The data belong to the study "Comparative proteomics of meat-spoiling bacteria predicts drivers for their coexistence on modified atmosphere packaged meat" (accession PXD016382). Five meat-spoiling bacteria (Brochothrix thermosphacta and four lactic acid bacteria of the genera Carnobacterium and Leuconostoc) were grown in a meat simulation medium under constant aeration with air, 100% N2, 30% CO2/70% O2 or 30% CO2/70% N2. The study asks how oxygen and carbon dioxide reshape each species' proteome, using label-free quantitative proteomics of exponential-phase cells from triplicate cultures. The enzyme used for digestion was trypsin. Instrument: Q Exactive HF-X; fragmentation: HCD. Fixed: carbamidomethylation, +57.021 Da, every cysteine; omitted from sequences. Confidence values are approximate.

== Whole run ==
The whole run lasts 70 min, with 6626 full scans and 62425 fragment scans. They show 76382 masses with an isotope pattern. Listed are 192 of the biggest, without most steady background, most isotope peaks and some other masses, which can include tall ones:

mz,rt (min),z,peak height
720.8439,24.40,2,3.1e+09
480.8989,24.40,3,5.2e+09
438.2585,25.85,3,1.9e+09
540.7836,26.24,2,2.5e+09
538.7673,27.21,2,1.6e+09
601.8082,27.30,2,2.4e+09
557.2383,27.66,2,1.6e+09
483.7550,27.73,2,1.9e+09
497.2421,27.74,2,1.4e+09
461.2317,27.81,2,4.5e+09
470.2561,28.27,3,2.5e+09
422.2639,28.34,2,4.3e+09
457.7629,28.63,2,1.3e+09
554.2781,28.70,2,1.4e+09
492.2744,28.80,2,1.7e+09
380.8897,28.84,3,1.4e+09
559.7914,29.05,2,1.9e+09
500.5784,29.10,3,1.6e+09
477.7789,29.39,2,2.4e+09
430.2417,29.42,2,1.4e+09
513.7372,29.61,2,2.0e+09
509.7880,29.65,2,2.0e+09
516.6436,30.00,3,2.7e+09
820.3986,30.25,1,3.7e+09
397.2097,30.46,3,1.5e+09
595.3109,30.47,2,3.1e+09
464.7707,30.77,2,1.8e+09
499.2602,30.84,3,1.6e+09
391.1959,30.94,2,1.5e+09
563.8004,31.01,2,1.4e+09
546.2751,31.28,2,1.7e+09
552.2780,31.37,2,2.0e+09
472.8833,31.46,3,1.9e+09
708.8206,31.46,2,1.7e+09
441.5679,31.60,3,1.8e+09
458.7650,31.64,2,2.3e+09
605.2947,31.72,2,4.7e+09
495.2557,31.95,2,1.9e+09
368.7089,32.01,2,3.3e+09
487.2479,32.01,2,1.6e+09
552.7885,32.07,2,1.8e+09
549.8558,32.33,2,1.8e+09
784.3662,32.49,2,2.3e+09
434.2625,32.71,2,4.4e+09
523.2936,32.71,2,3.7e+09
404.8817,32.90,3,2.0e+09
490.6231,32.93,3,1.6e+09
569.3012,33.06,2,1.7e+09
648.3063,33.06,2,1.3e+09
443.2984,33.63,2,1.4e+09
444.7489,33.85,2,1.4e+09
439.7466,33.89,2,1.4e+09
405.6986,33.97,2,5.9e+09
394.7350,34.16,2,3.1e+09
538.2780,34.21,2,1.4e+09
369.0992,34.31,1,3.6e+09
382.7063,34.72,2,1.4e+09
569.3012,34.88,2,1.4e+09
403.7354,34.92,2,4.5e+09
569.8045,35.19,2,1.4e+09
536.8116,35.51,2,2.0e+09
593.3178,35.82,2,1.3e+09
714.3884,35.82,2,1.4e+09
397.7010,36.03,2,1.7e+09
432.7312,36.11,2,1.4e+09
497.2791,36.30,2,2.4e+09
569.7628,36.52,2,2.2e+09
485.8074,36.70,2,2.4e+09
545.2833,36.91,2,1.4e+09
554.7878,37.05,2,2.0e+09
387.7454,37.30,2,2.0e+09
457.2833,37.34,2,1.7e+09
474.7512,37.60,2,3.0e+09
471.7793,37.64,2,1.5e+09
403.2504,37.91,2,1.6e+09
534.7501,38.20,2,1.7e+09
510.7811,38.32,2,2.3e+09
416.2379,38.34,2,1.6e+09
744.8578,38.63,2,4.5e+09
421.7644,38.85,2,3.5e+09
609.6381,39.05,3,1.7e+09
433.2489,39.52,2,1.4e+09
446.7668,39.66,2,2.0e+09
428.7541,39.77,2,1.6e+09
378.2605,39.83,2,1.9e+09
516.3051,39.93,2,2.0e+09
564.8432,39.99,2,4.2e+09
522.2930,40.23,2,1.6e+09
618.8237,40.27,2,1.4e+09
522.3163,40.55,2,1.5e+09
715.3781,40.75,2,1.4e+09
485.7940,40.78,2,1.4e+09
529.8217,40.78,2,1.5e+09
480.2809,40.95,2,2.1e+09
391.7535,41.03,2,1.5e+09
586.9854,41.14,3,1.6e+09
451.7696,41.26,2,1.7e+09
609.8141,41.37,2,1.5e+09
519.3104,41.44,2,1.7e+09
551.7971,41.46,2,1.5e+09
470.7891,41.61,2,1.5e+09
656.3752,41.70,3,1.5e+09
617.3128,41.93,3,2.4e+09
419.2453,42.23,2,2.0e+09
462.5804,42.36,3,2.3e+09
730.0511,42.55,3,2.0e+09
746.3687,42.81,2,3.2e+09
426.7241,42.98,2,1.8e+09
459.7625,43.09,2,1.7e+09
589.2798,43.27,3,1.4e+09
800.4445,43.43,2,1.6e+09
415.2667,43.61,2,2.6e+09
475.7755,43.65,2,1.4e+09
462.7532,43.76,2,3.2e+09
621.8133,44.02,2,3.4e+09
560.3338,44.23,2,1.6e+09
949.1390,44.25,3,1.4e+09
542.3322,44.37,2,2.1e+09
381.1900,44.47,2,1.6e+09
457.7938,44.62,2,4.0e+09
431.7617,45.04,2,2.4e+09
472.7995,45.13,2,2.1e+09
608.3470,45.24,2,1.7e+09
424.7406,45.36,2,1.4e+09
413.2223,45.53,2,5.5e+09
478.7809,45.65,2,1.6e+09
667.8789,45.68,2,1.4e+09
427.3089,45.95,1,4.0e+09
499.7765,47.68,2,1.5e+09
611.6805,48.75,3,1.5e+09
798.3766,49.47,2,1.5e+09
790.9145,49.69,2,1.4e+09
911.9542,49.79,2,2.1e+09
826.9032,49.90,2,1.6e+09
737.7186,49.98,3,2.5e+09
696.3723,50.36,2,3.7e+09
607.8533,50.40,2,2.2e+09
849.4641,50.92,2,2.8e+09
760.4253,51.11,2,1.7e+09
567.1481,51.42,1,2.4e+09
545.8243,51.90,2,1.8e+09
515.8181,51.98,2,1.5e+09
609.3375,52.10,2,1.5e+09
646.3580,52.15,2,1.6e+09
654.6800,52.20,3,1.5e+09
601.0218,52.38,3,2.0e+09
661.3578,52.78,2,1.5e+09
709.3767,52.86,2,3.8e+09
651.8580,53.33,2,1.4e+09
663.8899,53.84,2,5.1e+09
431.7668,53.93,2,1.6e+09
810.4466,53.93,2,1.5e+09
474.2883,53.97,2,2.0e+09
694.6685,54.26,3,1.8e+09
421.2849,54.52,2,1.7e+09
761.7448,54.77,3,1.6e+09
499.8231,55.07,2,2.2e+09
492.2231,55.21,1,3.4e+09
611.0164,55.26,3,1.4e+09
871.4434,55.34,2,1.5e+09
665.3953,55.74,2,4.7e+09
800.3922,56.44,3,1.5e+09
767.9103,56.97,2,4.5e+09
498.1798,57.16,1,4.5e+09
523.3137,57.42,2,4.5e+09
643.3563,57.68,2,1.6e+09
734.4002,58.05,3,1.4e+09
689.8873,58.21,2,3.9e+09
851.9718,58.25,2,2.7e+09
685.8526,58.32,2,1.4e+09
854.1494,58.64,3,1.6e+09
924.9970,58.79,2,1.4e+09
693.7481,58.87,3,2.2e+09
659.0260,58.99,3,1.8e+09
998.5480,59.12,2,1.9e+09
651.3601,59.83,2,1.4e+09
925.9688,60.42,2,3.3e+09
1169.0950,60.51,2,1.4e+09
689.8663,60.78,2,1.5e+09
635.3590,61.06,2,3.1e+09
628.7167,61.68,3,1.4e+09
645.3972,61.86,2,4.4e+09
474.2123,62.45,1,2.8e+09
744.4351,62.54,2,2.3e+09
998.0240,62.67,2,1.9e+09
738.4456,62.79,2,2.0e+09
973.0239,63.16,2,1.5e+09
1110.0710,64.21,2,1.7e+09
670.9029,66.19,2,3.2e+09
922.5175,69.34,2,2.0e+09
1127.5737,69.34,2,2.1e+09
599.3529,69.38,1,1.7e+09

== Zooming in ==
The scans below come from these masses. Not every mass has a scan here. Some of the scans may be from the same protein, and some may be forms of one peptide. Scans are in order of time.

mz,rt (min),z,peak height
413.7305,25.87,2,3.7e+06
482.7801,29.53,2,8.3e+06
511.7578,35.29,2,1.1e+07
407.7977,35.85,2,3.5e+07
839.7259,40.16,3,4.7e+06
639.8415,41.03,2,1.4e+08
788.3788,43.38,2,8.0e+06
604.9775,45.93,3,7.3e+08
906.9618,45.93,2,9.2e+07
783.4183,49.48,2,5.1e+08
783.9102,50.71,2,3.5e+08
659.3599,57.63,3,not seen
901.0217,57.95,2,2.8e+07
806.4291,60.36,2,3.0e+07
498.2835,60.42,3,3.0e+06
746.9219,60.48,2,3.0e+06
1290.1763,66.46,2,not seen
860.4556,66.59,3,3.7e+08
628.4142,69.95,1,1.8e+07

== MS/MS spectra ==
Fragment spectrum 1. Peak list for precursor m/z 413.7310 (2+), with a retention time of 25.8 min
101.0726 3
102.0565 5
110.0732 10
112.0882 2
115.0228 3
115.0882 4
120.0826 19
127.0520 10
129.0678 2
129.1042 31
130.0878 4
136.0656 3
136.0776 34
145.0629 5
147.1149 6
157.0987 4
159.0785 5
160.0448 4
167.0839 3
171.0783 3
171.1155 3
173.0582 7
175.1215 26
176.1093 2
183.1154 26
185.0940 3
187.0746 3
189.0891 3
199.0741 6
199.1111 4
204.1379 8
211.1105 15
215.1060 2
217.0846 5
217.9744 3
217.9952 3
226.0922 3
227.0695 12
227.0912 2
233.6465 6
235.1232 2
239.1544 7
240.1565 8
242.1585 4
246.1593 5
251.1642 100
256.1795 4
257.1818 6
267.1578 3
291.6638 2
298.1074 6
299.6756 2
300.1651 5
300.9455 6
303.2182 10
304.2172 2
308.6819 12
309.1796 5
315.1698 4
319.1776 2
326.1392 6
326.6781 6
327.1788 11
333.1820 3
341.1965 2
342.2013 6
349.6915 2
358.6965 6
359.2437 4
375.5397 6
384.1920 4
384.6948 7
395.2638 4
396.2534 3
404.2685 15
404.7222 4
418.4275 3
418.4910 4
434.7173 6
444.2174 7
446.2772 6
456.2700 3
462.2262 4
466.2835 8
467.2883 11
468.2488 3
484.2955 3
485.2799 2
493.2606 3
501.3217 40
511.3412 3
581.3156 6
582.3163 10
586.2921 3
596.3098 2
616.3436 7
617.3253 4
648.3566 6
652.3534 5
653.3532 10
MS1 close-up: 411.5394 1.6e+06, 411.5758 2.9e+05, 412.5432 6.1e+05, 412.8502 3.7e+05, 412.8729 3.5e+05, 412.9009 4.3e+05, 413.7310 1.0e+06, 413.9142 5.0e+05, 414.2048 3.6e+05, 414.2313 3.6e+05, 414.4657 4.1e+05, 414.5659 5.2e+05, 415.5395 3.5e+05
Identified fragments: 101.07 is Imm-Q, 112.09 is Imm-R-NH3, 175.12 is y1, 183.12 is a2, 211.11 is b2, 242.16 is y4-H2O²⁺, 251.16 is y4²⁺, 299.68 is y5-H2O²⁺, 300.17 is y5-NH3²⁺, 303.22 is y2, 308.68 is y5²⁺, 326.14 is b3, 404.27 is y3, 404.72 is parent-H2O²⁺, 484.30 is y4-NH3, 501.32 is y4, 616.34 is y5
Candidates:
* [Gln->pyro-Glu]-QVDPTKR, 0.99
Protein: Diadenylate cyclase (cdaA, A0AAW9K5A5)

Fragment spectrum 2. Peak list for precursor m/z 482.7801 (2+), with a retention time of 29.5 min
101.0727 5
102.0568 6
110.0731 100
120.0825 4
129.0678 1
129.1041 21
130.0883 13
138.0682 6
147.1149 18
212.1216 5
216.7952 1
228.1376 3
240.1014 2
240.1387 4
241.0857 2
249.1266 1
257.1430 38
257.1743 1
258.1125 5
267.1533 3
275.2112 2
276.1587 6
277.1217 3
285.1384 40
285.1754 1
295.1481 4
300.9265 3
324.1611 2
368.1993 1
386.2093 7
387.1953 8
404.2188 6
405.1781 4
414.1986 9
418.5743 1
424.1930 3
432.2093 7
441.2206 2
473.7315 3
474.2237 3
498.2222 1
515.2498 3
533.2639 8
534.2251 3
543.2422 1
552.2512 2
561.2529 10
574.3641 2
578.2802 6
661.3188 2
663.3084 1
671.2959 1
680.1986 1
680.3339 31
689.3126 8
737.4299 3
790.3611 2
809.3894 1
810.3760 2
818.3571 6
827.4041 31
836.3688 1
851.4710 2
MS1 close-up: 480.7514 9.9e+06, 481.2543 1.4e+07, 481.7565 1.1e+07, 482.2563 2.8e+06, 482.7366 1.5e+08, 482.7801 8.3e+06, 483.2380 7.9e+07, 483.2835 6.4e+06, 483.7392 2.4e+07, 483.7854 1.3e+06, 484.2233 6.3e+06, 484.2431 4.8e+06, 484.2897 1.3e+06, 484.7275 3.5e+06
Identified fragments: 129.10 is y1-H2O, 130.09 is y1-NH3, 147.11 is y1, 228.14 is b2, 275.21 is y2, 574.36 is y5, 737.43 is y6, 851.47 is y7
Candidates:
* INYALDKK, 0.90
Protein: pyridoxal kinase (RAK27_01480, A0AAW9JLA6)
Apparently also in the isolation window: HFFEQEK, 2+, precursor 482.74. Ions: 276.16 is y2, 285.14 is b2, 404.22 is y3, 432.21 is b3, 533.26 is y4, 561.25 is b4, 680.33 is y5, 689.31 is b5, 818.36 is b6, 827.40 is y6

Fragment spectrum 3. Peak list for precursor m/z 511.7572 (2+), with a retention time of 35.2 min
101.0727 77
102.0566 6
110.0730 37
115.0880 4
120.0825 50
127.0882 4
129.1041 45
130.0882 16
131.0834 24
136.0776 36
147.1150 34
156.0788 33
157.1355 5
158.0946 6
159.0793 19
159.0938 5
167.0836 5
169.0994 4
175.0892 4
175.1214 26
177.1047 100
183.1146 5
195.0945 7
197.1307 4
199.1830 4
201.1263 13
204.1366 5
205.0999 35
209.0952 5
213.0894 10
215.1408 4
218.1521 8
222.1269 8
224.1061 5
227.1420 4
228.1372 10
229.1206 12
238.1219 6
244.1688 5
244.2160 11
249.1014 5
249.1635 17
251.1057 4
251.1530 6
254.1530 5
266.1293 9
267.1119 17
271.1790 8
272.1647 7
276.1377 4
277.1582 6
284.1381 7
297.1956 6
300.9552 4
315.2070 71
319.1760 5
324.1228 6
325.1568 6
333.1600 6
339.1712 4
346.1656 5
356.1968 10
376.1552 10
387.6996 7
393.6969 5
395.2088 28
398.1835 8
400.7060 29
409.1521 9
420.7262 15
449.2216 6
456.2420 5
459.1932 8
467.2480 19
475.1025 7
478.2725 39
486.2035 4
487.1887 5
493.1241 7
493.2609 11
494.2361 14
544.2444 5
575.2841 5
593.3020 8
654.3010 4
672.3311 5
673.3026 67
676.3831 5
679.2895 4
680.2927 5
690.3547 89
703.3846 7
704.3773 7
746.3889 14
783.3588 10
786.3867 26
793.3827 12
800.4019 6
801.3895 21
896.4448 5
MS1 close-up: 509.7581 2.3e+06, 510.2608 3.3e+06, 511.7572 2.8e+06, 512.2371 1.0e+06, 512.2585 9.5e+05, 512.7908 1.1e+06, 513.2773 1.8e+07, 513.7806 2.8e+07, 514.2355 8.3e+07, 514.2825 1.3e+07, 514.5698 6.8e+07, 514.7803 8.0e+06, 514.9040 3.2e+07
Identified fragments: 101.07 is Imm-Q, 120.08 is Imm-F, 129.10 is y1-H2O, 130.09 is y1-NH3, 136.08 is Imm-Y, 147.12 is y1, 177.10 is a2, 201.13 is y2-NH3, 205.10 is b2, 218.15 is y2, 297.20 is y3-H2O, 315.21 is y3, 333.16 is b3, 376.16 is int(PDY), 400.71 is y7-H2O²⁺, 478.27 is y4, 544.24 is int(PDYPA), 575.28 is y5-H2O, 593.30 is y5, 690.35 is y6, 800.40 is y7-H2O, 801.39 is y7-NH3
Candidates:
* GFQPDYPAK, 0.99
Protein: pyridoxal kinase (RAK27_01480, A0AAW9JLA6)

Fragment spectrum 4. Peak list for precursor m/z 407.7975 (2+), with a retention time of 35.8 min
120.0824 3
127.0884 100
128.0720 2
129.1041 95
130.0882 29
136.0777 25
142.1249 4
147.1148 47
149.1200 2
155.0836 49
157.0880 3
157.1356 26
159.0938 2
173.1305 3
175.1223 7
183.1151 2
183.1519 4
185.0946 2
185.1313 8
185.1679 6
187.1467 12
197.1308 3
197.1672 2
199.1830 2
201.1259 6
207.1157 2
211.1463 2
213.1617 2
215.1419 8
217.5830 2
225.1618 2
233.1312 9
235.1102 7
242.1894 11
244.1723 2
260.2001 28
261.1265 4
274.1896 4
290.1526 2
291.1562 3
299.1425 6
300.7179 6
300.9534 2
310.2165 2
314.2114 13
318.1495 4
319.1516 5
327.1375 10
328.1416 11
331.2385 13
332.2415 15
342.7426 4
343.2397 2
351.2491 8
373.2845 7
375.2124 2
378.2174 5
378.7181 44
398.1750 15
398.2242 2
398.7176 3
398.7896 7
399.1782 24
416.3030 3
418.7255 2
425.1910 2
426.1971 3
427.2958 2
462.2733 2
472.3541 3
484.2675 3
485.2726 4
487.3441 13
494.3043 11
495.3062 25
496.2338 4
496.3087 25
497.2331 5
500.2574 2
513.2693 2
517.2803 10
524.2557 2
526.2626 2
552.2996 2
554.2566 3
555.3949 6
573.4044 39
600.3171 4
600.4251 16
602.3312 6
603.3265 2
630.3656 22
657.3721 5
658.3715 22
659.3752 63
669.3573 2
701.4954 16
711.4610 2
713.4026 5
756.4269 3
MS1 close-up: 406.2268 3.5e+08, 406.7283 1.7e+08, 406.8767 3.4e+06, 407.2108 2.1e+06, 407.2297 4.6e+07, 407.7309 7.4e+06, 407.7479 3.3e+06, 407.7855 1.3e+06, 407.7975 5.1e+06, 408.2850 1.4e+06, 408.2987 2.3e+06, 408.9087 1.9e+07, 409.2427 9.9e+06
Identified fragments: 129.10 is y1-H2O, 130.09 is y1-NH3, 147.11 is y1, 225.16 is b2-NH3, 242.19 is b2, 260.20 is y2, 342.74 is y6-NH3²⁺, 343.24 is b3, 351.25 is y6²⁺, 373.28 is y3, 398.79 is parent-H2O²⁺, 472.35 is y4, 555.39 is b5, 573.40 is y5, 701.50 is y6
Candidates:
* LKTVLLK, 0.99
Protein: Arginine deiminase (arcA, A0AAW9JM70)
Apparently also in the isolation window: GPYYAIK, 2+, precursor 406.23. Ions: 155.08 is b2, 318.15 is b3, 331.24 is y3, 494.30 is y4, 657.37 is y5

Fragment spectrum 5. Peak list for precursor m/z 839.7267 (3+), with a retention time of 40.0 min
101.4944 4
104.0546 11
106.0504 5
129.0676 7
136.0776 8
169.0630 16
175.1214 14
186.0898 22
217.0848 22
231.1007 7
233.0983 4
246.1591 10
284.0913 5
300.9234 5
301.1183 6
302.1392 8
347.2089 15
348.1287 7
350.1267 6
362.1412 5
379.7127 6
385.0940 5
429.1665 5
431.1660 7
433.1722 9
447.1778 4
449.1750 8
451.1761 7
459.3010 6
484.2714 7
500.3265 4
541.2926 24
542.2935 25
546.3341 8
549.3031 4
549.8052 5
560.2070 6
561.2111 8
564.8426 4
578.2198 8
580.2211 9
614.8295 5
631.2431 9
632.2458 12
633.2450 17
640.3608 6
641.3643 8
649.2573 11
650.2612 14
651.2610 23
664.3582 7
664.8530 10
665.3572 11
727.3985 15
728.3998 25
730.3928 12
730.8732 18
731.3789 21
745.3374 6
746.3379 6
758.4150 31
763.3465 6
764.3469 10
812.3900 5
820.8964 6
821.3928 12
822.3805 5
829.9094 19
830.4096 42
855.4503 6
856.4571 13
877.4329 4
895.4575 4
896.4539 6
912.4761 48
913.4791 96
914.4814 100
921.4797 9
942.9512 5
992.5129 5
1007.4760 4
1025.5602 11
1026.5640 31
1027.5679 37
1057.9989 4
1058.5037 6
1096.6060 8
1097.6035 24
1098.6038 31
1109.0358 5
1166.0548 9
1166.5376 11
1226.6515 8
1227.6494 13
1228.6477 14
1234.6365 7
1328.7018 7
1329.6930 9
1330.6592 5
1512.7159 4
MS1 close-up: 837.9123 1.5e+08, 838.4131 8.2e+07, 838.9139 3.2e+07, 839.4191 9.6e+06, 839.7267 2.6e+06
Identified fragments: none made
Candidates: unassigned

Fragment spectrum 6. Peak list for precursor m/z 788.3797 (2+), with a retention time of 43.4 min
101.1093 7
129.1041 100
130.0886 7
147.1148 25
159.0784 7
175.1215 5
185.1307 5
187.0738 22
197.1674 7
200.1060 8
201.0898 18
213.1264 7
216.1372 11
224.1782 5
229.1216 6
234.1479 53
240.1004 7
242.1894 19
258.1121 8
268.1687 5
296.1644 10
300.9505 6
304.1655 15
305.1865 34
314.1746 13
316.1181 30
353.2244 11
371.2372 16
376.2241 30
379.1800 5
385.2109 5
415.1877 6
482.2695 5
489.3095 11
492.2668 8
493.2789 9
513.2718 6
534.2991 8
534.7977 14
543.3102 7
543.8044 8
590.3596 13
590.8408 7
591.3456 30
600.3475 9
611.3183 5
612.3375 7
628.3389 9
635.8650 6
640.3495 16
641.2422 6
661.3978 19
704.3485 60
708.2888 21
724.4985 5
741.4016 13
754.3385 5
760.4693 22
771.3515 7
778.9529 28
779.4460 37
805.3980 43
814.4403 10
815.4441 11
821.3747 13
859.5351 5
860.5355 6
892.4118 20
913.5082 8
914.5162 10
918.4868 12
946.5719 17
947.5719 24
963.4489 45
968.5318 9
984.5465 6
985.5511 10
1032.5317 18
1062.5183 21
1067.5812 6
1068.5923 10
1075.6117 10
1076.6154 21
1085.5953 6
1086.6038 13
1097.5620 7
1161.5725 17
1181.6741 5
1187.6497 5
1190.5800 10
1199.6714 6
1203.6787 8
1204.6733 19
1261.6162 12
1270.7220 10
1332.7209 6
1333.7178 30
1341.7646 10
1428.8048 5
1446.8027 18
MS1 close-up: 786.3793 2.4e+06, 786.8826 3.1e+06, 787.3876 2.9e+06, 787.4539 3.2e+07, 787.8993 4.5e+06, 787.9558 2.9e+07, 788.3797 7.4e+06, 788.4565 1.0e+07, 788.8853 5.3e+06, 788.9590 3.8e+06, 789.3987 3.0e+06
Identified fragments: 159.08 is a2, 175.12 is y1, 187.07 is b2, 316.12 is b3, 379.18 is y3, 415.19 is b4, 492.27 is y4, 640.35 is y6-CH4SO, 704.35 is y6, 741.40 is y7-CH4SO, 754.34 is b7-NH3, 805.40 is y7, 918.49 is y8, 968.53 is y9-CH4SO, 1032.53 is y9, 1161.57 is y10
Candidates:
* GEEVENLTPDIM[Oxidation]GR, 0.99
Protein: Arginine deiminase (arcA, A0AAW9JM70)

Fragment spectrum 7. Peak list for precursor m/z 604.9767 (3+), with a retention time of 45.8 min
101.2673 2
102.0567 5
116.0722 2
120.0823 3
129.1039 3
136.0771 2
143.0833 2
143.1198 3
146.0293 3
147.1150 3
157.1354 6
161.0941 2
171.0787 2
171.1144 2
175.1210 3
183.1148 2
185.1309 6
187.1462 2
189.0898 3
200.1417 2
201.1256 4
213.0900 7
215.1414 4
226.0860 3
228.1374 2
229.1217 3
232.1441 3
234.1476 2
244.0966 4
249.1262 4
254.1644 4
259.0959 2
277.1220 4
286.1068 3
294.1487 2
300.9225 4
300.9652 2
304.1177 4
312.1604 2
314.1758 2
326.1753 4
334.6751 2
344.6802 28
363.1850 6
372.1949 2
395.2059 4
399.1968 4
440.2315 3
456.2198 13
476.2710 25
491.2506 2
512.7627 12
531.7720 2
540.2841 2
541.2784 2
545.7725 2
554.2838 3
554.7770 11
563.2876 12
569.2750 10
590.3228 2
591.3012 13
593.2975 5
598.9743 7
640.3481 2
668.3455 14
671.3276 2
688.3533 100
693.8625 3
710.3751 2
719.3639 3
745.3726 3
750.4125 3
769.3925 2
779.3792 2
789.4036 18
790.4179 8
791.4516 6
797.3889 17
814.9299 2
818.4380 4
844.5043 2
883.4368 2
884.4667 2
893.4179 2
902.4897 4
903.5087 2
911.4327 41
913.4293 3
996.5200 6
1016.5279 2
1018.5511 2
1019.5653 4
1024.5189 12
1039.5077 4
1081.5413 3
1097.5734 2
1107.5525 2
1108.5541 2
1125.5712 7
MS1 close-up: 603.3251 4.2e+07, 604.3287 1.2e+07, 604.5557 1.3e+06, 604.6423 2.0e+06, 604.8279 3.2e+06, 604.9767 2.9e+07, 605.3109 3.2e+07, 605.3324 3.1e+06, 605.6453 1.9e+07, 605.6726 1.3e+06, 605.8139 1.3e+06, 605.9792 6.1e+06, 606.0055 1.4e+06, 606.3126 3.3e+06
Identified fragments: 102.06 is Imm-E, 175.12 is y1, 187.15 is int(LT-CO), 200.14 is int(NL-CO), 201.13 is int(EV-CO), 213.09 is int(PD), 215.14 is int(LT), 226.09 is int(EN-H2O), 228.14 is int(NL), 229.12 is int(EV), 232.14 is y2, 244.10 is int(EN), 254.16 is b2, 259.10 is int(EE), 326.18 is int(PDI), 334.68 is b6²⁺, 344.68 is y6²⁺, 363.19 is y3, 395.21 is y7²⁺, 399.20 is b7²⁺, 440.23 is b4, 456.22 is b8²⁺, 476.27 is y4, 512.76 is b9²⁺, 541.28 is a5, 554.28 is b10-H2O²⁺, 554.78 is b10-NH3²⁺, 563.29 is b10²⁺, 569.28 is b5, 591.30 is y5, 598.97 is parent-H2O³⁺, 640.35 is a6, 668.35 is b6, 671.33 is y6-NH3, 688.35 is y6, 769.39 is a7, 779.38 is b7-H2O, 789.40 is y7, 797.39 is b7, 883.44 is a8, 893.42 is b8-H2O, 902.49 is y8, 911.43 is b8, 996.52 is a9, 1016.53 is y9, 1024.52 is b9, 1097.57 is a10, 1107.55 is b10-H2O, 1108.55 is b10-H2O+i, 1125.57 is b10
Candidates:
* RPGEEVENLTPDIMGR, 0.99
Protein: Arginine deiminase (arcA, A0AAW9JM70)

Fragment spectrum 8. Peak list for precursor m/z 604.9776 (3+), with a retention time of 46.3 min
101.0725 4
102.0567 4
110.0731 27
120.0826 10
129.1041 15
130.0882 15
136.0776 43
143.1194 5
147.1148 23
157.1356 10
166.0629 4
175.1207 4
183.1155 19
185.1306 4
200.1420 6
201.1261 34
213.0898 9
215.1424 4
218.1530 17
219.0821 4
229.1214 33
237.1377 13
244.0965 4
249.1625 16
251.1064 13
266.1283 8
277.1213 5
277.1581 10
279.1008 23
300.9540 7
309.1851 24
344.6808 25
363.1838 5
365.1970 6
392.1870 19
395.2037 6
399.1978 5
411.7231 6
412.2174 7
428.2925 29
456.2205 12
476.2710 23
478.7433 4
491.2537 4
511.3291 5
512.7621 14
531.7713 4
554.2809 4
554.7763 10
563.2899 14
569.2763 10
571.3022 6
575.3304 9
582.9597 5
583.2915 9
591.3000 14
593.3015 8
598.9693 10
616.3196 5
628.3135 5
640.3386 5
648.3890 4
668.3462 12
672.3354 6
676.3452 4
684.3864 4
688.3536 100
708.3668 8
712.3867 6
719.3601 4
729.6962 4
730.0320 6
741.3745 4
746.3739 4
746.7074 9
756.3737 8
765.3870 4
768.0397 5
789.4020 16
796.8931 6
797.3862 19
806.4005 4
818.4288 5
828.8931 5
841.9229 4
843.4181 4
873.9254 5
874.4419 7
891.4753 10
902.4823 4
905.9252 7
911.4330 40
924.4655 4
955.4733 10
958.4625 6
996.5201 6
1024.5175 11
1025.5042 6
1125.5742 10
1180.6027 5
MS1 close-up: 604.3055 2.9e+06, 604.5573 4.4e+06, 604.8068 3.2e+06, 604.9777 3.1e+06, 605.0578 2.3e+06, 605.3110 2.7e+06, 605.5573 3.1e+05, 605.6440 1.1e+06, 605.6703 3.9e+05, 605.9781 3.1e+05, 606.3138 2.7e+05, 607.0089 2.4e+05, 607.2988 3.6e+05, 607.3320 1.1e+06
The same precursor as scan 7 and at about the same time. The peaks in common include scan 7's y3, y4, y5, y6, y6²⁺, y7, y7²⁺ and y8.
Identified fragments: 102.06 is Imm-E, 175.12 is y1, 237.14 is b2-NH3, 344.68 is y6²⁺, 363.18 is y3, 395.20 is y7²⁺, 399.20 is b7²⁺, 456.22 is b8²⁺, 476.27 is y4, 512.76 is b9²⁺, 554.28 is b10-H2O²⁺, 554.78 is b10-NH3²⁺, 563.29 is b10²⁺, 569.28 is b5, 591.30 is y5, 598.97 is parent-H2O³⁺, 668.35 is b6, 688.35 is y6, 789.40 is y7, 797.39 is b7, 902.48 is y8, 911.43 is b8, 996.52 is a9, 1024.52 is b9, 1125.57 is b10
Candidates:
* RPGEEVENLTPDIMGR, 0.99
Protein: Arginine deiminase (arcA, A0AAW9JM70)
Apparently also in the isolation window: IDYIVHQMAM[Oxidation]AGLDQHM[Oxidation]PLAK, 4+, precursor 604.31. Ions: 147.11 is y1, 218.15 is y2, 229.12 is b2, 392.19 is b3, 428.29 is y4, 575.33 is y5, 712.39 is y6, 955.47 is y8

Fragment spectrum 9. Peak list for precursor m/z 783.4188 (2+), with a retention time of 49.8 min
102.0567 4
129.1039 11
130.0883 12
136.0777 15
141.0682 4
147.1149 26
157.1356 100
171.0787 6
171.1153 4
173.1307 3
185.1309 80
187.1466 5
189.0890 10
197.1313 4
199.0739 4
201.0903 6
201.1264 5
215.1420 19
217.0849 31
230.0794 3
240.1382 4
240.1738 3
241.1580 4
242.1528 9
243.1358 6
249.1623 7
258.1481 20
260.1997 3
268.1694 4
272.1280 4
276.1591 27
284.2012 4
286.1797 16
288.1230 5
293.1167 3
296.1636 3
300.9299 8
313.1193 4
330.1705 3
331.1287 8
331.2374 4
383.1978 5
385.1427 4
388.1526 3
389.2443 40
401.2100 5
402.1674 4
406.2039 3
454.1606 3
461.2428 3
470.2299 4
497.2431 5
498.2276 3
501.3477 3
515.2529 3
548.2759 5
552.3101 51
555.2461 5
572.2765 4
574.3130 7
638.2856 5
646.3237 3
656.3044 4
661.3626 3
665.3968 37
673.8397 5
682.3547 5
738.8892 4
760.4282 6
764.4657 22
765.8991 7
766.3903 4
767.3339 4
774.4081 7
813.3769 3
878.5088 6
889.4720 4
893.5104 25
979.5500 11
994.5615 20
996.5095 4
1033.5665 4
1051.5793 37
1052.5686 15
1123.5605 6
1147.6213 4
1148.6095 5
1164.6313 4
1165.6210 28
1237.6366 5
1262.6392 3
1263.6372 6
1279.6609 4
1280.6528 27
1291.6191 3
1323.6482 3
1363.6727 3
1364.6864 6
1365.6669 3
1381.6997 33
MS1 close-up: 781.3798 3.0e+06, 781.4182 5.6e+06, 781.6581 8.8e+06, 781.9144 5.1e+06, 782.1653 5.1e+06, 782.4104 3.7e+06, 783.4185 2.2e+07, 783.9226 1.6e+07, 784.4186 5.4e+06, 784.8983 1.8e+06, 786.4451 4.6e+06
Identified fragments: 102.06 is Imm-E, 129.10 is y1-H2O, 130.09 is y1-NH3, 136.08 is Imm-Y, 147.11 is y1, 157.14 is a2, 185.13 is b2, 187.15 is int(LT-CO), 189.09 is int(TD-CO), 197.13 is int(LT-H2O), 199.07 is int(TD-H2O), 215.14 is int(LT), 217.08 is int(TD), 230.08 is int(DN), 243.14 is int(LE), 258.15 is y2-H2O, 268.17 is b3-H2O, 276.16 is y2, 286.18 is b3, 288.12 is int(GTE), 313.12 is int(TDN-H2O), 330.17 is int(LTD), 331.13 is int(TDN), 383.20 is b4-H2O, 388.15 is int(TDNG), 389.24 is y3, 401.21 is b4, 402.17 is int(NGTE), 406.20 is int(YLE), 497.24 is b5-H2O, 498.23 is b5-NH3, 515.25 is b5, 552.31 is y4, 555.25 is b6-NH3, 572.28 is b6, 574.31 is y10-H2O²⁺, 665.40 is y5, 682.35 is y12-H2O²⁺, 738.89 is y13-H2O²⁺, 764.47 is y6, 774.41 is parent-H2O²⁺, 893.51 is y7, 994.56 is y8, 996.51 is b10-H2O, 1033.57 is y9-H2O, 1051.58 is y9, 1147.62 is y10-H2O, 1165.62 is y10, 1262.64 is y11-H2O, 1263.64 is y11-NH3, 1280.65 is y11, 1364.69 is y12-NH3, 1381.70 is y12
Candidates:
* ALTDNGTEVLYLEK, 0.99
Protein: Arginine deiminase (arcA, A0AAW9JM70)

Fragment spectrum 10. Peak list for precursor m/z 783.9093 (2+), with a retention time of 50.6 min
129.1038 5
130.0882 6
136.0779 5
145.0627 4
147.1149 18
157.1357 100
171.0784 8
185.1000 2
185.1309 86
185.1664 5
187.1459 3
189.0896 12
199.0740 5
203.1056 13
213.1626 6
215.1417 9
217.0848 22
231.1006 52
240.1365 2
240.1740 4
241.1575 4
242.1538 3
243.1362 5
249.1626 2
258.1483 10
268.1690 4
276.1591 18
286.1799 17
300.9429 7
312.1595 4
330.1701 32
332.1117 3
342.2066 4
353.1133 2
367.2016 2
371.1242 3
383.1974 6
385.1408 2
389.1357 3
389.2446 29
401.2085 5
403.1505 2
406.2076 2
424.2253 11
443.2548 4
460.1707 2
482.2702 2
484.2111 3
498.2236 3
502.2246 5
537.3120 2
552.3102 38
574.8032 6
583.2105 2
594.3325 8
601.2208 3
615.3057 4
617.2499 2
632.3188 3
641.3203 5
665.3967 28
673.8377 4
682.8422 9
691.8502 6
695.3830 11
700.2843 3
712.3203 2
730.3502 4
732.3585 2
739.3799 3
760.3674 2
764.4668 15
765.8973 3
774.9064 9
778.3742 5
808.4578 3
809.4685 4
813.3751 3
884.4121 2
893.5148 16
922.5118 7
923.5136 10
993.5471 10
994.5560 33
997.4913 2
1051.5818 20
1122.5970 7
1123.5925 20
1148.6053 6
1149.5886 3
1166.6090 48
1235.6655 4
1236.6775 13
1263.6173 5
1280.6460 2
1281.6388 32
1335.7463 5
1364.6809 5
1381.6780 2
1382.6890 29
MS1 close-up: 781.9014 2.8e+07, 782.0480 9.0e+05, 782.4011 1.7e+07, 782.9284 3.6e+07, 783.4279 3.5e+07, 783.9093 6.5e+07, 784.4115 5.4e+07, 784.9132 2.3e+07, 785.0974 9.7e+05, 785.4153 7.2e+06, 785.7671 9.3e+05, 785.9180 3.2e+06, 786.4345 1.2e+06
Compared with scan 9, the neutral mass is about 0.98 Da heavier. Recurring here: that scan's y2, y3, y4, y5, y6, y7, y8 and y9. Moved by the same mass: scan 9's y10 to 1166.61, y11 to 1281.64, y12 to 1382.69.
Identified fragments: 129.10 is y1-H2O, 130.09 is y1-NH3, 136.08 is Imm-Y, 147.11 is y1, 157.14 is a2, 185.13 is b2, 185.17 is int(VL-CO), 187.15 is int(LT-CO), 189.09 is int(TD-CO), 199.07 is int(TD-H2O), 203.11 is int(TE-CO), 213.16 is int(VL), 215.14 is int(LT), 217.08 is int(TD), 231.10 is int(TE), 243.14 is int(LE), 258.15 is y2-H2O, 268.17 is b3-H2O, 276.16 is y2, 286.18 is b3, 312.16 is int(LTD-H2O), 330.17 is int(LTD), 332.11 is int(TDN[Deamidated]), 342.21 is int(EVL), 383.20 is b4-H2O, 389.14 is int(TDN[Deamidated]G), 389.24 is y3, 401.21 is b4, 403.15 is int(N[Deamidated]GTE), 443.25 is int(TEVL), 498.22 is b5-H2O, 552.31 is y4, 574.80 is y10-H2O²⁺, 632.32 is y11-H2O²⁺, 641.32 is y11²⁺, 665.40 is y5, 682.84 is y12-H2O²⁺, 691.85 is y12²⁺, 739.38 is y13-H2O²⁺, 764.47 is y6, 774.91 is parent-H2O²⁺, 884.41 is b9-H2O, 893.51 is y7, 994.56 is y8, 997.49 is b10-H2O, 1051.58 is y9, 1148.61 is y10-H2O, 1149.59 is y10-NH3, 1166.61 is y10, 1263.62 is y11-H2O, 1281.64 is y11, 1364.68 is y12-H2O, 1382.69 is y12
Candidates:
* ALTDN[Deamidated]GTEVLYLEK, 0.99
Protein: Arginine deiminase (arcA, A0AAW9JM70)

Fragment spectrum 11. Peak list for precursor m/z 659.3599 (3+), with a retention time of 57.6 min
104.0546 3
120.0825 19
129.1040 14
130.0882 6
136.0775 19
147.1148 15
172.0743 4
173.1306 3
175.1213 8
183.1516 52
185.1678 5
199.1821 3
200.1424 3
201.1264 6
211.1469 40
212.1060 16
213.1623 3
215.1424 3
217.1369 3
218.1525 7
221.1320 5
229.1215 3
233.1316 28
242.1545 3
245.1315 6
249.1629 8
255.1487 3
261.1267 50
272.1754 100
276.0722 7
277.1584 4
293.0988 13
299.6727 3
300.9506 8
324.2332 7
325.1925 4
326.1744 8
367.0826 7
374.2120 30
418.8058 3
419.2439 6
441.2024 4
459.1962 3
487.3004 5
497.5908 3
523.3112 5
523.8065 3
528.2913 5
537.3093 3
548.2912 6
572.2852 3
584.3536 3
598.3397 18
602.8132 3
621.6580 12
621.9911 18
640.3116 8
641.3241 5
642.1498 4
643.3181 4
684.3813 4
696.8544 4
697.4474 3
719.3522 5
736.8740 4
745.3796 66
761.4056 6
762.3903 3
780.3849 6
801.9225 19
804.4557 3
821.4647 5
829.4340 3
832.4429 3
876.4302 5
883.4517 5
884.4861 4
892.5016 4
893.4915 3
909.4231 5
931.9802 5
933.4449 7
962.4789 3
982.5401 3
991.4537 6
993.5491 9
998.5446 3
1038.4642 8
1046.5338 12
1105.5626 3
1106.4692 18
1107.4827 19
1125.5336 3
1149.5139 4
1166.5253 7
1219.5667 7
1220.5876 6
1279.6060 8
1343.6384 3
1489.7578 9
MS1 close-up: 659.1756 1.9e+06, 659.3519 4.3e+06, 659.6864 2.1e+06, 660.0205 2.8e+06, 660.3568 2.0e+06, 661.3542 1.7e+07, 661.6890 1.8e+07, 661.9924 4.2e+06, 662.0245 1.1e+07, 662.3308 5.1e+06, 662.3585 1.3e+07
Identified fragments: 120.08 is Imm-F, 129.10 is y1-H2O, 130.09 is y1-NH3, 136.08 is Imm-Y, 147.11 is y1, 183.15 is a2, 200.14 is y2-H2O, 201.13 is y2-NH3, 211.15 is b2, 218.15 is y2, 324.23 is int(LPI), 374.21 is b3, 487.30 is b4, 528.29 is y4, 584.35 is b5, 621.66 is y15³⁺, 621.99 is y15³⁺+i, 640.31 is y10²⁺, 643.32 is y5, 696.85 is y11²⁺, 697.45 is b6, 736.87 is y12-NH3²⁺, 745.38 is y12²⁺, 780.38 is y6, 801.92 is y13²⁺, 883.45 is y14²⁺, 909.42 is y7, 931.98 is y15²⁺, 1038.46 is y8, 1149.51 is y9-NH3, 1166.53 is y9, 1279.61 is y10, 1489.76 is y12
Candidates:
* IPYLPIIQEEHDYFAK, 0.90
Protein: Arginine deiminase (arcA, A0AAW9JM70)

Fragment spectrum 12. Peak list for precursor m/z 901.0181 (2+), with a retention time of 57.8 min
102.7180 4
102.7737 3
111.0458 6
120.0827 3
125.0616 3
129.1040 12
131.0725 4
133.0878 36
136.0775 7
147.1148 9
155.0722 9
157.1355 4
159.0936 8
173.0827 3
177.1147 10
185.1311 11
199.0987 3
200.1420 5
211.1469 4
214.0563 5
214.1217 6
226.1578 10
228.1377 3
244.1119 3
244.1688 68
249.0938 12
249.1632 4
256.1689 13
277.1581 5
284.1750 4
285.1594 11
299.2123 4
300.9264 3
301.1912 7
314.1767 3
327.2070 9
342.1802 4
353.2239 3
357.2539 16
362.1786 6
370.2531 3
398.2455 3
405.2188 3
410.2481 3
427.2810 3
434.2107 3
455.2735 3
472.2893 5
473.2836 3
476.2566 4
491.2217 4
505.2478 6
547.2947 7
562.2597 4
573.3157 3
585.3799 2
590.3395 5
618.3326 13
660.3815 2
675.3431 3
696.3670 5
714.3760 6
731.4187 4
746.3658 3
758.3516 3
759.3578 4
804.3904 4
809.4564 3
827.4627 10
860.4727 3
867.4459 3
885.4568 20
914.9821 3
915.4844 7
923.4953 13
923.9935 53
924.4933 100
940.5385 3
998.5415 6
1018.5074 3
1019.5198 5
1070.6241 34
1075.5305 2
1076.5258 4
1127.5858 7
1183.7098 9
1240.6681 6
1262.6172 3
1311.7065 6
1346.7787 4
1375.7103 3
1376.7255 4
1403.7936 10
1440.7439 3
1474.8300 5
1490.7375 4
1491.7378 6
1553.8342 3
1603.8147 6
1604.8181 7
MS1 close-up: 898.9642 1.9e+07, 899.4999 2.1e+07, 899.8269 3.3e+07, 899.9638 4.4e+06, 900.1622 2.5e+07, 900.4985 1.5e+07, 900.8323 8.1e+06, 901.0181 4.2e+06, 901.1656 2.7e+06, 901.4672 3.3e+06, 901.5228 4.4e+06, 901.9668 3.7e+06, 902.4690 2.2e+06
Identified fragments: 129.10 is y1-H2O, 136.08 is Imm-Y, 147.11 is y1, 157.14 is a2, 185.13 is b2, 214.12 is int(AAA), 226.16 is y2-H2O, 244.17 is y2, 256.17 is b3, 285.16 is int(AAAA), 299.21 is a4, 327.21 is b4, 357.25 is y3, 398.25 is b5, 405.22 is int(AGYL), 590.34 is a7, 618.33 is b7, 731.42 is b8, 1070.62 is y10, 1183.71 is y11, 1346.78 is y12, 1403.79 is y13, 1474.83 is y14
Candidates:
* IAAAAGYLPLSESSLIPK, 0.99
Protein: Diadenylate cyclase (cdaA, A0AAW9K5A5)
Apparently also in the isolation window: TM[Oxidation]LEALEIPFEIDHK, 2+, precursor 901.47. Ions: 249.09 is b2, 284.18 is y2, 362.18 is b3, 491.22 is b4, 562.26 is b5, 675.34 is b6, 804.39 is b7, 885.46 is y7, 998.54 is y8, 1127.59 is y9, 1240.67 is y10, 1311.71 is y11, 1553.83 is y13

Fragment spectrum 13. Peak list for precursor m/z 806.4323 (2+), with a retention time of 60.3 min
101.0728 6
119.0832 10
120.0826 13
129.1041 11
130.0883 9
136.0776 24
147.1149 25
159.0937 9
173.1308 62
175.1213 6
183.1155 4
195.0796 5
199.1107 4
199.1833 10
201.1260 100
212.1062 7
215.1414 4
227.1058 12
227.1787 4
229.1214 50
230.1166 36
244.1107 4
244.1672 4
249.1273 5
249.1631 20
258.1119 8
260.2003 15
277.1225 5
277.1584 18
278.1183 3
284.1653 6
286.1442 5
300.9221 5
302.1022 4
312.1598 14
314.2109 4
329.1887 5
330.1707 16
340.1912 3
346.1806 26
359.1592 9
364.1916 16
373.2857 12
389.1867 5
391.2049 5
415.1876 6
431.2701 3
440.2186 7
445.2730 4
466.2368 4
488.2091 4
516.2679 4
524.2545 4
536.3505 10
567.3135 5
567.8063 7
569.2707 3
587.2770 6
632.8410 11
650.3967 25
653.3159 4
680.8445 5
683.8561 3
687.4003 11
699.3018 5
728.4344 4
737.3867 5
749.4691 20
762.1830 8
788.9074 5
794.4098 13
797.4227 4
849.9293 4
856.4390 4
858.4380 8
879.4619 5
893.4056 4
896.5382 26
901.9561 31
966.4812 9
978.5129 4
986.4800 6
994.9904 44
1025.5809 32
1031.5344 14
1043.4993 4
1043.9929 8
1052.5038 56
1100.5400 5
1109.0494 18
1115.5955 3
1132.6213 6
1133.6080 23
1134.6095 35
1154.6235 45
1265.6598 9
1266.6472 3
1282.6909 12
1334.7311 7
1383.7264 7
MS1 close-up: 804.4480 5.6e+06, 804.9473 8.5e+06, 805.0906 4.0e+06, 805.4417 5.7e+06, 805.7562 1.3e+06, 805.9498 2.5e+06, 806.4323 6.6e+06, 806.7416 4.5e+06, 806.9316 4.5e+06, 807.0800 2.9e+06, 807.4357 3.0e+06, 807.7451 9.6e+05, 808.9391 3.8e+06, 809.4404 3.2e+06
Identified fragments: 101.07 is Imm-Q, 120.08 is Imm-F, 129.10 is y1-H2O, 130.09 is y1-NH3, 136.08 is Imm-Y, 147.11 is y1, 201.13 is a2, 229.12 is b2, 260.20 is y2, 312.16 is b3-H2O, 330.17 is b3, 359.16 is int(TQE), 373.29 is y3, 391.20 is int(NYL), 440.22 is b4-H2O, 488.21 is int(TQEE), 524.25 is int(FVNY), 536.35 is y4, 587.28 is b5, 632.84 is y10-H2O²⁺, 650.40 is y5, 683.86 is y11-NH3²⁺, 749.47 is y6, 797.42 is parent-H2O²⁺, 896.54 is y7, 1025.58 is y8, 1154.62 is y9, 1265.66 is y10-NH3, 1282.69 is y10, 1383.73 is y11
Candidates:
* DLTQEEFVNYLIK, 0.99
Protein: Diadenylate cyclase (cdaA, A0AAW9K5A5)

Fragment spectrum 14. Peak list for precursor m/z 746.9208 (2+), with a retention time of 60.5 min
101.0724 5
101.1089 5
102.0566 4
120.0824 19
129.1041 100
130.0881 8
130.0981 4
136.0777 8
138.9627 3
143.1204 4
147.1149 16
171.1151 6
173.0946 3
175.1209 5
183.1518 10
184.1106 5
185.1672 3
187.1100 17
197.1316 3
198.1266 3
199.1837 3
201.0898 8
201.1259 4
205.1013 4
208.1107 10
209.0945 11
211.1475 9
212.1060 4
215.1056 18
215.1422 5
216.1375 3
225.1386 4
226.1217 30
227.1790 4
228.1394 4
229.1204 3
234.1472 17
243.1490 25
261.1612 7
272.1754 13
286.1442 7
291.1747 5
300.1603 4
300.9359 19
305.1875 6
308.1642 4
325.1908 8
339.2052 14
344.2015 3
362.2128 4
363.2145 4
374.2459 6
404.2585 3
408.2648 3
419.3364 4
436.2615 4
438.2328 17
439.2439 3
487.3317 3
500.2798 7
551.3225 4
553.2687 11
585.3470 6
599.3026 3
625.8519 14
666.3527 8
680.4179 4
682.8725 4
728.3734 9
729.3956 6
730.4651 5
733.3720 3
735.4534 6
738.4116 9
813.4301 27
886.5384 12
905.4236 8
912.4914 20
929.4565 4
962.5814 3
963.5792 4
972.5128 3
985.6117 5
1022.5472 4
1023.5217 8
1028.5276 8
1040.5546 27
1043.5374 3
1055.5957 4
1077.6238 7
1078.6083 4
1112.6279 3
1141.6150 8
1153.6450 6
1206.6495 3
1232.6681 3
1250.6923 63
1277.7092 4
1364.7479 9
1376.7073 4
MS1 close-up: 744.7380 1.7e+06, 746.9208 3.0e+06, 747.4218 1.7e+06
Identified fragments: 101.07 is Imm-Q, 101.11 is a1, 120.08 is Imm-F, 129.10 is y1-H2O, 130.09 is y1-NH3, 147.11 is y1, 183.15 is int(PI-CO), 184.11 is int(NP-CO), 201.13 is int(ID-CO), 205.10 is int(GF), 211.15 is int(PI), 212.11 is int(NP), 216.14 is y2-H2O, 225.14 is b2-H2O, 226.12 is b2-NH3, 228.14 is int(QV), 229.12 is int(ID), 234.15 is y2, 243.15 is b2, 261.16 is int(FI), 286.14 is int(IDG), 325.19 is int(NPI), 339.21 is int(PIQ), 363.21 is y3-H2O, 436.26 is b4-NH3, 438.23 is y4, 553.27 is y5, 585.35 is int(PIQVF), 625.85 is y11²⁺, 666.35 is y6, 680.42 is b6, 682.87 is y12²⁺, 738.41 is parent-NH3²⁺, 813.43 is y7, 912.49 is y8, 1022.55 is y9-H2O, 1023.52 is y9-NH3, 1040.55 is y9, 1055.60 is b9, 1112.63 is b10, 1153.65 is y10, 1232.67 is y11-H2O, 1250.69 is y11, 1364.75 is y12
Candidates:
* KNPIQVFIDGFSK, 0.99
Protein: Diadenylate cyclase (cdaA, A0AAW9K5A5)

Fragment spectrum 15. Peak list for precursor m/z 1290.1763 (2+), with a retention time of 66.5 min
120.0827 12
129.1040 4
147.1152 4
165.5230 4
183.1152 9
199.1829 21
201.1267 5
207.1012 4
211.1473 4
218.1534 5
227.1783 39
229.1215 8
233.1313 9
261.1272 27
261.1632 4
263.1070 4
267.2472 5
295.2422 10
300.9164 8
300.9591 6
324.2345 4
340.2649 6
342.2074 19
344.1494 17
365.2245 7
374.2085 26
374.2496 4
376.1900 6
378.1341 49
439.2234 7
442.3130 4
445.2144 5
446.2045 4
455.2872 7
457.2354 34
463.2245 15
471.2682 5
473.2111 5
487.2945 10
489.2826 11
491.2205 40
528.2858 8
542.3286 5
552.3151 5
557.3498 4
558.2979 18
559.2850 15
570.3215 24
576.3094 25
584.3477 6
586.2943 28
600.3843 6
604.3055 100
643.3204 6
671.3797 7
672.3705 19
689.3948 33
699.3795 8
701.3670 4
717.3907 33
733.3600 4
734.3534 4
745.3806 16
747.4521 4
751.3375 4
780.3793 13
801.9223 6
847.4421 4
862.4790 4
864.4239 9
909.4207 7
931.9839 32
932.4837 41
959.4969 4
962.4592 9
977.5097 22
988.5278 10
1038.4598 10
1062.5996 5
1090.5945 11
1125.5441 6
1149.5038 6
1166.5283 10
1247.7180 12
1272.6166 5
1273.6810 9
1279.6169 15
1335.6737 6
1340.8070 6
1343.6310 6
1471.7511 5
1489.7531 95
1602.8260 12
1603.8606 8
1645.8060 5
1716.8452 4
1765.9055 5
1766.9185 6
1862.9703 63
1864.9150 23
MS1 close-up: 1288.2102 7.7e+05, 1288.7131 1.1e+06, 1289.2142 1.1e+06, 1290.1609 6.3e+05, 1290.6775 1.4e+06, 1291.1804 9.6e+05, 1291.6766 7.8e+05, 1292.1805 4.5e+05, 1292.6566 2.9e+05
Against scan 11, the neutral mass is about 603.28 Da heavier. The peaks in common include that scan's y7, y8, y9, y10, y12, y12²⁺, y13²⁺ and y15²⁺. Shifted by that mass: that scan's b3 to 977.51 (b8 here), b4 to 1090.59 (b9 here).
Identified fragments: 120.08 is Imm-F, 129.10 is y1-H2O, 147.12 is y1, 199.18 is a2, 201.13 is y2-NH3, 211.15 is int(IP), 218.15 is y2, 227.18 is b2, 229.12 is int(DI), 233.13 is int(PY-CO), 261.13 is int(PY), 261.16 is int(LF), 263.11 is int(FD), 324.23 is int(LPI), 344.15 is int(DDI), 365.22 is y3, 374.25 is b3, 376.19 is int(LFD), 378.13 is int(FDD), 471.27 is b4-H2O, 489.28 is b4, 491.22 is int(LFDD), 528.29 is y4, 576.31 is a5, 586.29 is b5-H2O, 604.31 is b5, 643.32 is y5, 689.39 is a6, 699.38 is b6-H2O, 717.39 is b6, 745.38 is y12²⁺, 780.38 is y6, 801.92 is y13²⁺, 909.42 is y7, 931.98 is y15²⁺, 932.48 is y15²⁺+i, 959.50 is b8-H2O, 977.51 is b8, 988.53 is y16²⁺, 1038.46 is y8, 1062.60 is a9, 1090.59 is b9, 1149.50 is y9-NH3, 1166.53 is y9, 1279.62 is y10, 1471.75 is y12-H2O, 1489.75 is y12, 1602.83 is y13, 1765.91 is y14, 1766.92 is y14+i, 1862.97 is y15
Candidates:
* LLFDDIPYLPIIQEEHDYFAK, 0.99
Protein: Arginine deiminase (arcA, A0AAW9JM70)

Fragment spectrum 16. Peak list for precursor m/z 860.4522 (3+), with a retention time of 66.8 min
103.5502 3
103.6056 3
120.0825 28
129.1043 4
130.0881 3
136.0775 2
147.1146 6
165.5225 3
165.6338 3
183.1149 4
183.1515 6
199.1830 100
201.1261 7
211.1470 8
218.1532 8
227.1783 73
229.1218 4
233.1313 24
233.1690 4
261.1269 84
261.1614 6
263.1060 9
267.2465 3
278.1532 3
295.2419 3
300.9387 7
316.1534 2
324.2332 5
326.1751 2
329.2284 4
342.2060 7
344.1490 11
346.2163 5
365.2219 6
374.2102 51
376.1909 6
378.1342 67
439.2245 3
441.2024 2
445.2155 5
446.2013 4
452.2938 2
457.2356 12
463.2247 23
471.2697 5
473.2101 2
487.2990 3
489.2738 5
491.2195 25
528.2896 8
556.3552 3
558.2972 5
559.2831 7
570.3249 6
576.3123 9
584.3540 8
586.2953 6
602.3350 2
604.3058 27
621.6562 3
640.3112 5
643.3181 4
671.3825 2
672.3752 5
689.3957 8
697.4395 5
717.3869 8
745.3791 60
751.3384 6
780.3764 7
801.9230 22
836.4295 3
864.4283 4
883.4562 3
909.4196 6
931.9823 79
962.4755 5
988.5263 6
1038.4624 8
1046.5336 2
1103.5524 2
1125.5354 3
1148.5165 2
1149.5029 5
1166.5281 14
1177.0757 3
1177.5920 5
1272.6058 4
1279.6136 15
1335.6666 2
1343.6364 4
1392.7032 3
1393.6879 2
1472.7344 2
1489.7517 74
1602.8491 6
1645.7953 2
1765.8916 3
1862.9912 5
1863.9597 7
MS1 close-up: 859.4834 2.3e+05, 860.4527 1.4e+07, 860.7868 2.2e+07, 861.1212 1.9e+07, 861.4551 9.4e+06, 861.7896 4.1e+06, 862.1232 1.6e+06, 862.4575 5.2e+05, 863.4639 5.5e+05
Same neutral mass as scan 15, in a different charge state and at about the same time. The peaks in common include that scan's y10, y12, y12²⁺, y13, y13²⁺, y14, y15²⁺ and y16²⁺.
Identified fragments: 120.08 is Imm-F, 129.10 is y1-H2O, 130.09 is y1-NH3, 136.08 is Imm-Y, 147.11 is y1, 183.11 is y3²⁺, 183.15 is int(IP-CO), 199.18 is a2, 201.13 is y2-NH3, 211.15 is int(IP), 218.15 is y2, 227.18 is b2, 229.12 is int(DI), 233.13 is int(PY-CO), 233.17 is int(LF-CO), 261.13 is int(PY), 261.16 is int(LF), 263.11 is int(FD), 324.23 is int(LPI), 326.18 is int(DIP), 344.15 is int(DDI), 365.22 is y3, 374.21 is int(IPY), 376.19 is int(LFD), 378.13 is int(FDD), 441.20 is int(DDIP), 452.29 is int(PIIQ), 471.27 is b4-H2O, 487.30 is int(IPYL), 489.27 is b4, 491.22 is int(LFDD), 528.29 is y4, 576.31 is a5, 584.35 is int(PYLPI), 586.30 is b5-H2O, 604.31 is b5, 640.31 is y10²⁺, 643.32 is y5, 689.40 is a6, 697.44 is int(PYLPII), 717.39 is b6, 745.38 is y12²⁺, 780.38 is y6, 801.92 is y13²⁺, 883.46 is y14²⁺, 909.42 is y7, 931.98 is y15²⁺, 988.53 is y16²⁺, 1038.46 is y8, 1103.55 is y18²⁺, 1148.52 is y9-H2O, 1149.50 is y9-NH3, 1166.53 is y9, 1177.08 is y19²⁺, 1279.61 is y10, 1392.70 is y11, 1472.73 is y12-NH3, 1489.75 is y12, 1602.85 is y13, 1765.89 is y14
Candidates:
* LLFDDIPYLPIIQEEHDYFAK, 0.99
Protein: Arginine deiminase (arcA, A0AAW9JM70)

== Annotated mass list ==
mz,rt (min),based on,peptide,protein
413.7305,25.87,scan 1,[Gln->pyro-Glu]-QVDPTKR,cdaA
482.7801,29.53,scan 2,INYALDKK,pyridoxal kinase (A0AAW9JLA6)
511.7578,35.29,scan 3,GFQPDYPAK,pyridoxal kinase (A0AAW9JLA6)
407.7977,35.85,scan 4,LKTVLLK,arcA
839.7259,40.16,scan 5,unknown,-
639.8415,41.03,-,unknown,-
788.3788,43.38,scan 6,GEEVENLTPDIM[Oxidation]GR,arcA
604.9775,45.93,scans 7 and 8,RPGEEVENLTPDIMGR,arcA
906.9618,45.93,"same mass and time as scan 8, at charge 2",RPGEEVENLTPDIMGR,arcA
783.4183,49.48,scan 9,ALTDNGTEVLYLEK,arcA
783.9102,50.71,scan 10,ALTDN[Deamidated]GTEVLYLEK,arcA
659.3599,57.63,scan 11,IPYLPIIQEEHDYFAK,arcA
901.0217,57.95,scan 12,IAAAAGYLPLSESSLIPK,cdaA
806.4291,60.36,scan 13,DLTQEEFVNYLIK,cdaA
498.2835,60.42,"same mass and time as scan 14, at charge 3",KNPIQVFIDGFSK,cdaA
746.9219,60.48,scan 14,KNPIQVFIDGFSK,cdaA
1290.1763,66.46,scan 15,LLFDDIPYLPIIQEEHDYFAK,arcA
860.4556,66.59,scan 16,LLFDDIPYLPIIQEEHDYFAK,arcA
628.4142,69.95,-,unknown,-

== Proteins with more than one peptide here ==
- Scans 1, 12, 13 and 14: 4 peptides of Diadenylate cyclase (cdaA, A0AAW9K5A5). These scans cover residues 106-112, 182-199, 240-252 and 263-275 of its 280 residues.
- Scans 2 and 3: 2 peptides of pyridoxal kinase (RAK27_01480, A0AAW9JLA6). These scans cover residues 120-128 and 203-210 of its 279 residues.
- Scans 4, 6, 7, 8, 9, 10, 11, 15 and 16: 6 peptides of Arginine deiminase (arcA, A0AAW9JM70). These scans cover residues 14-71 of its 412 residues.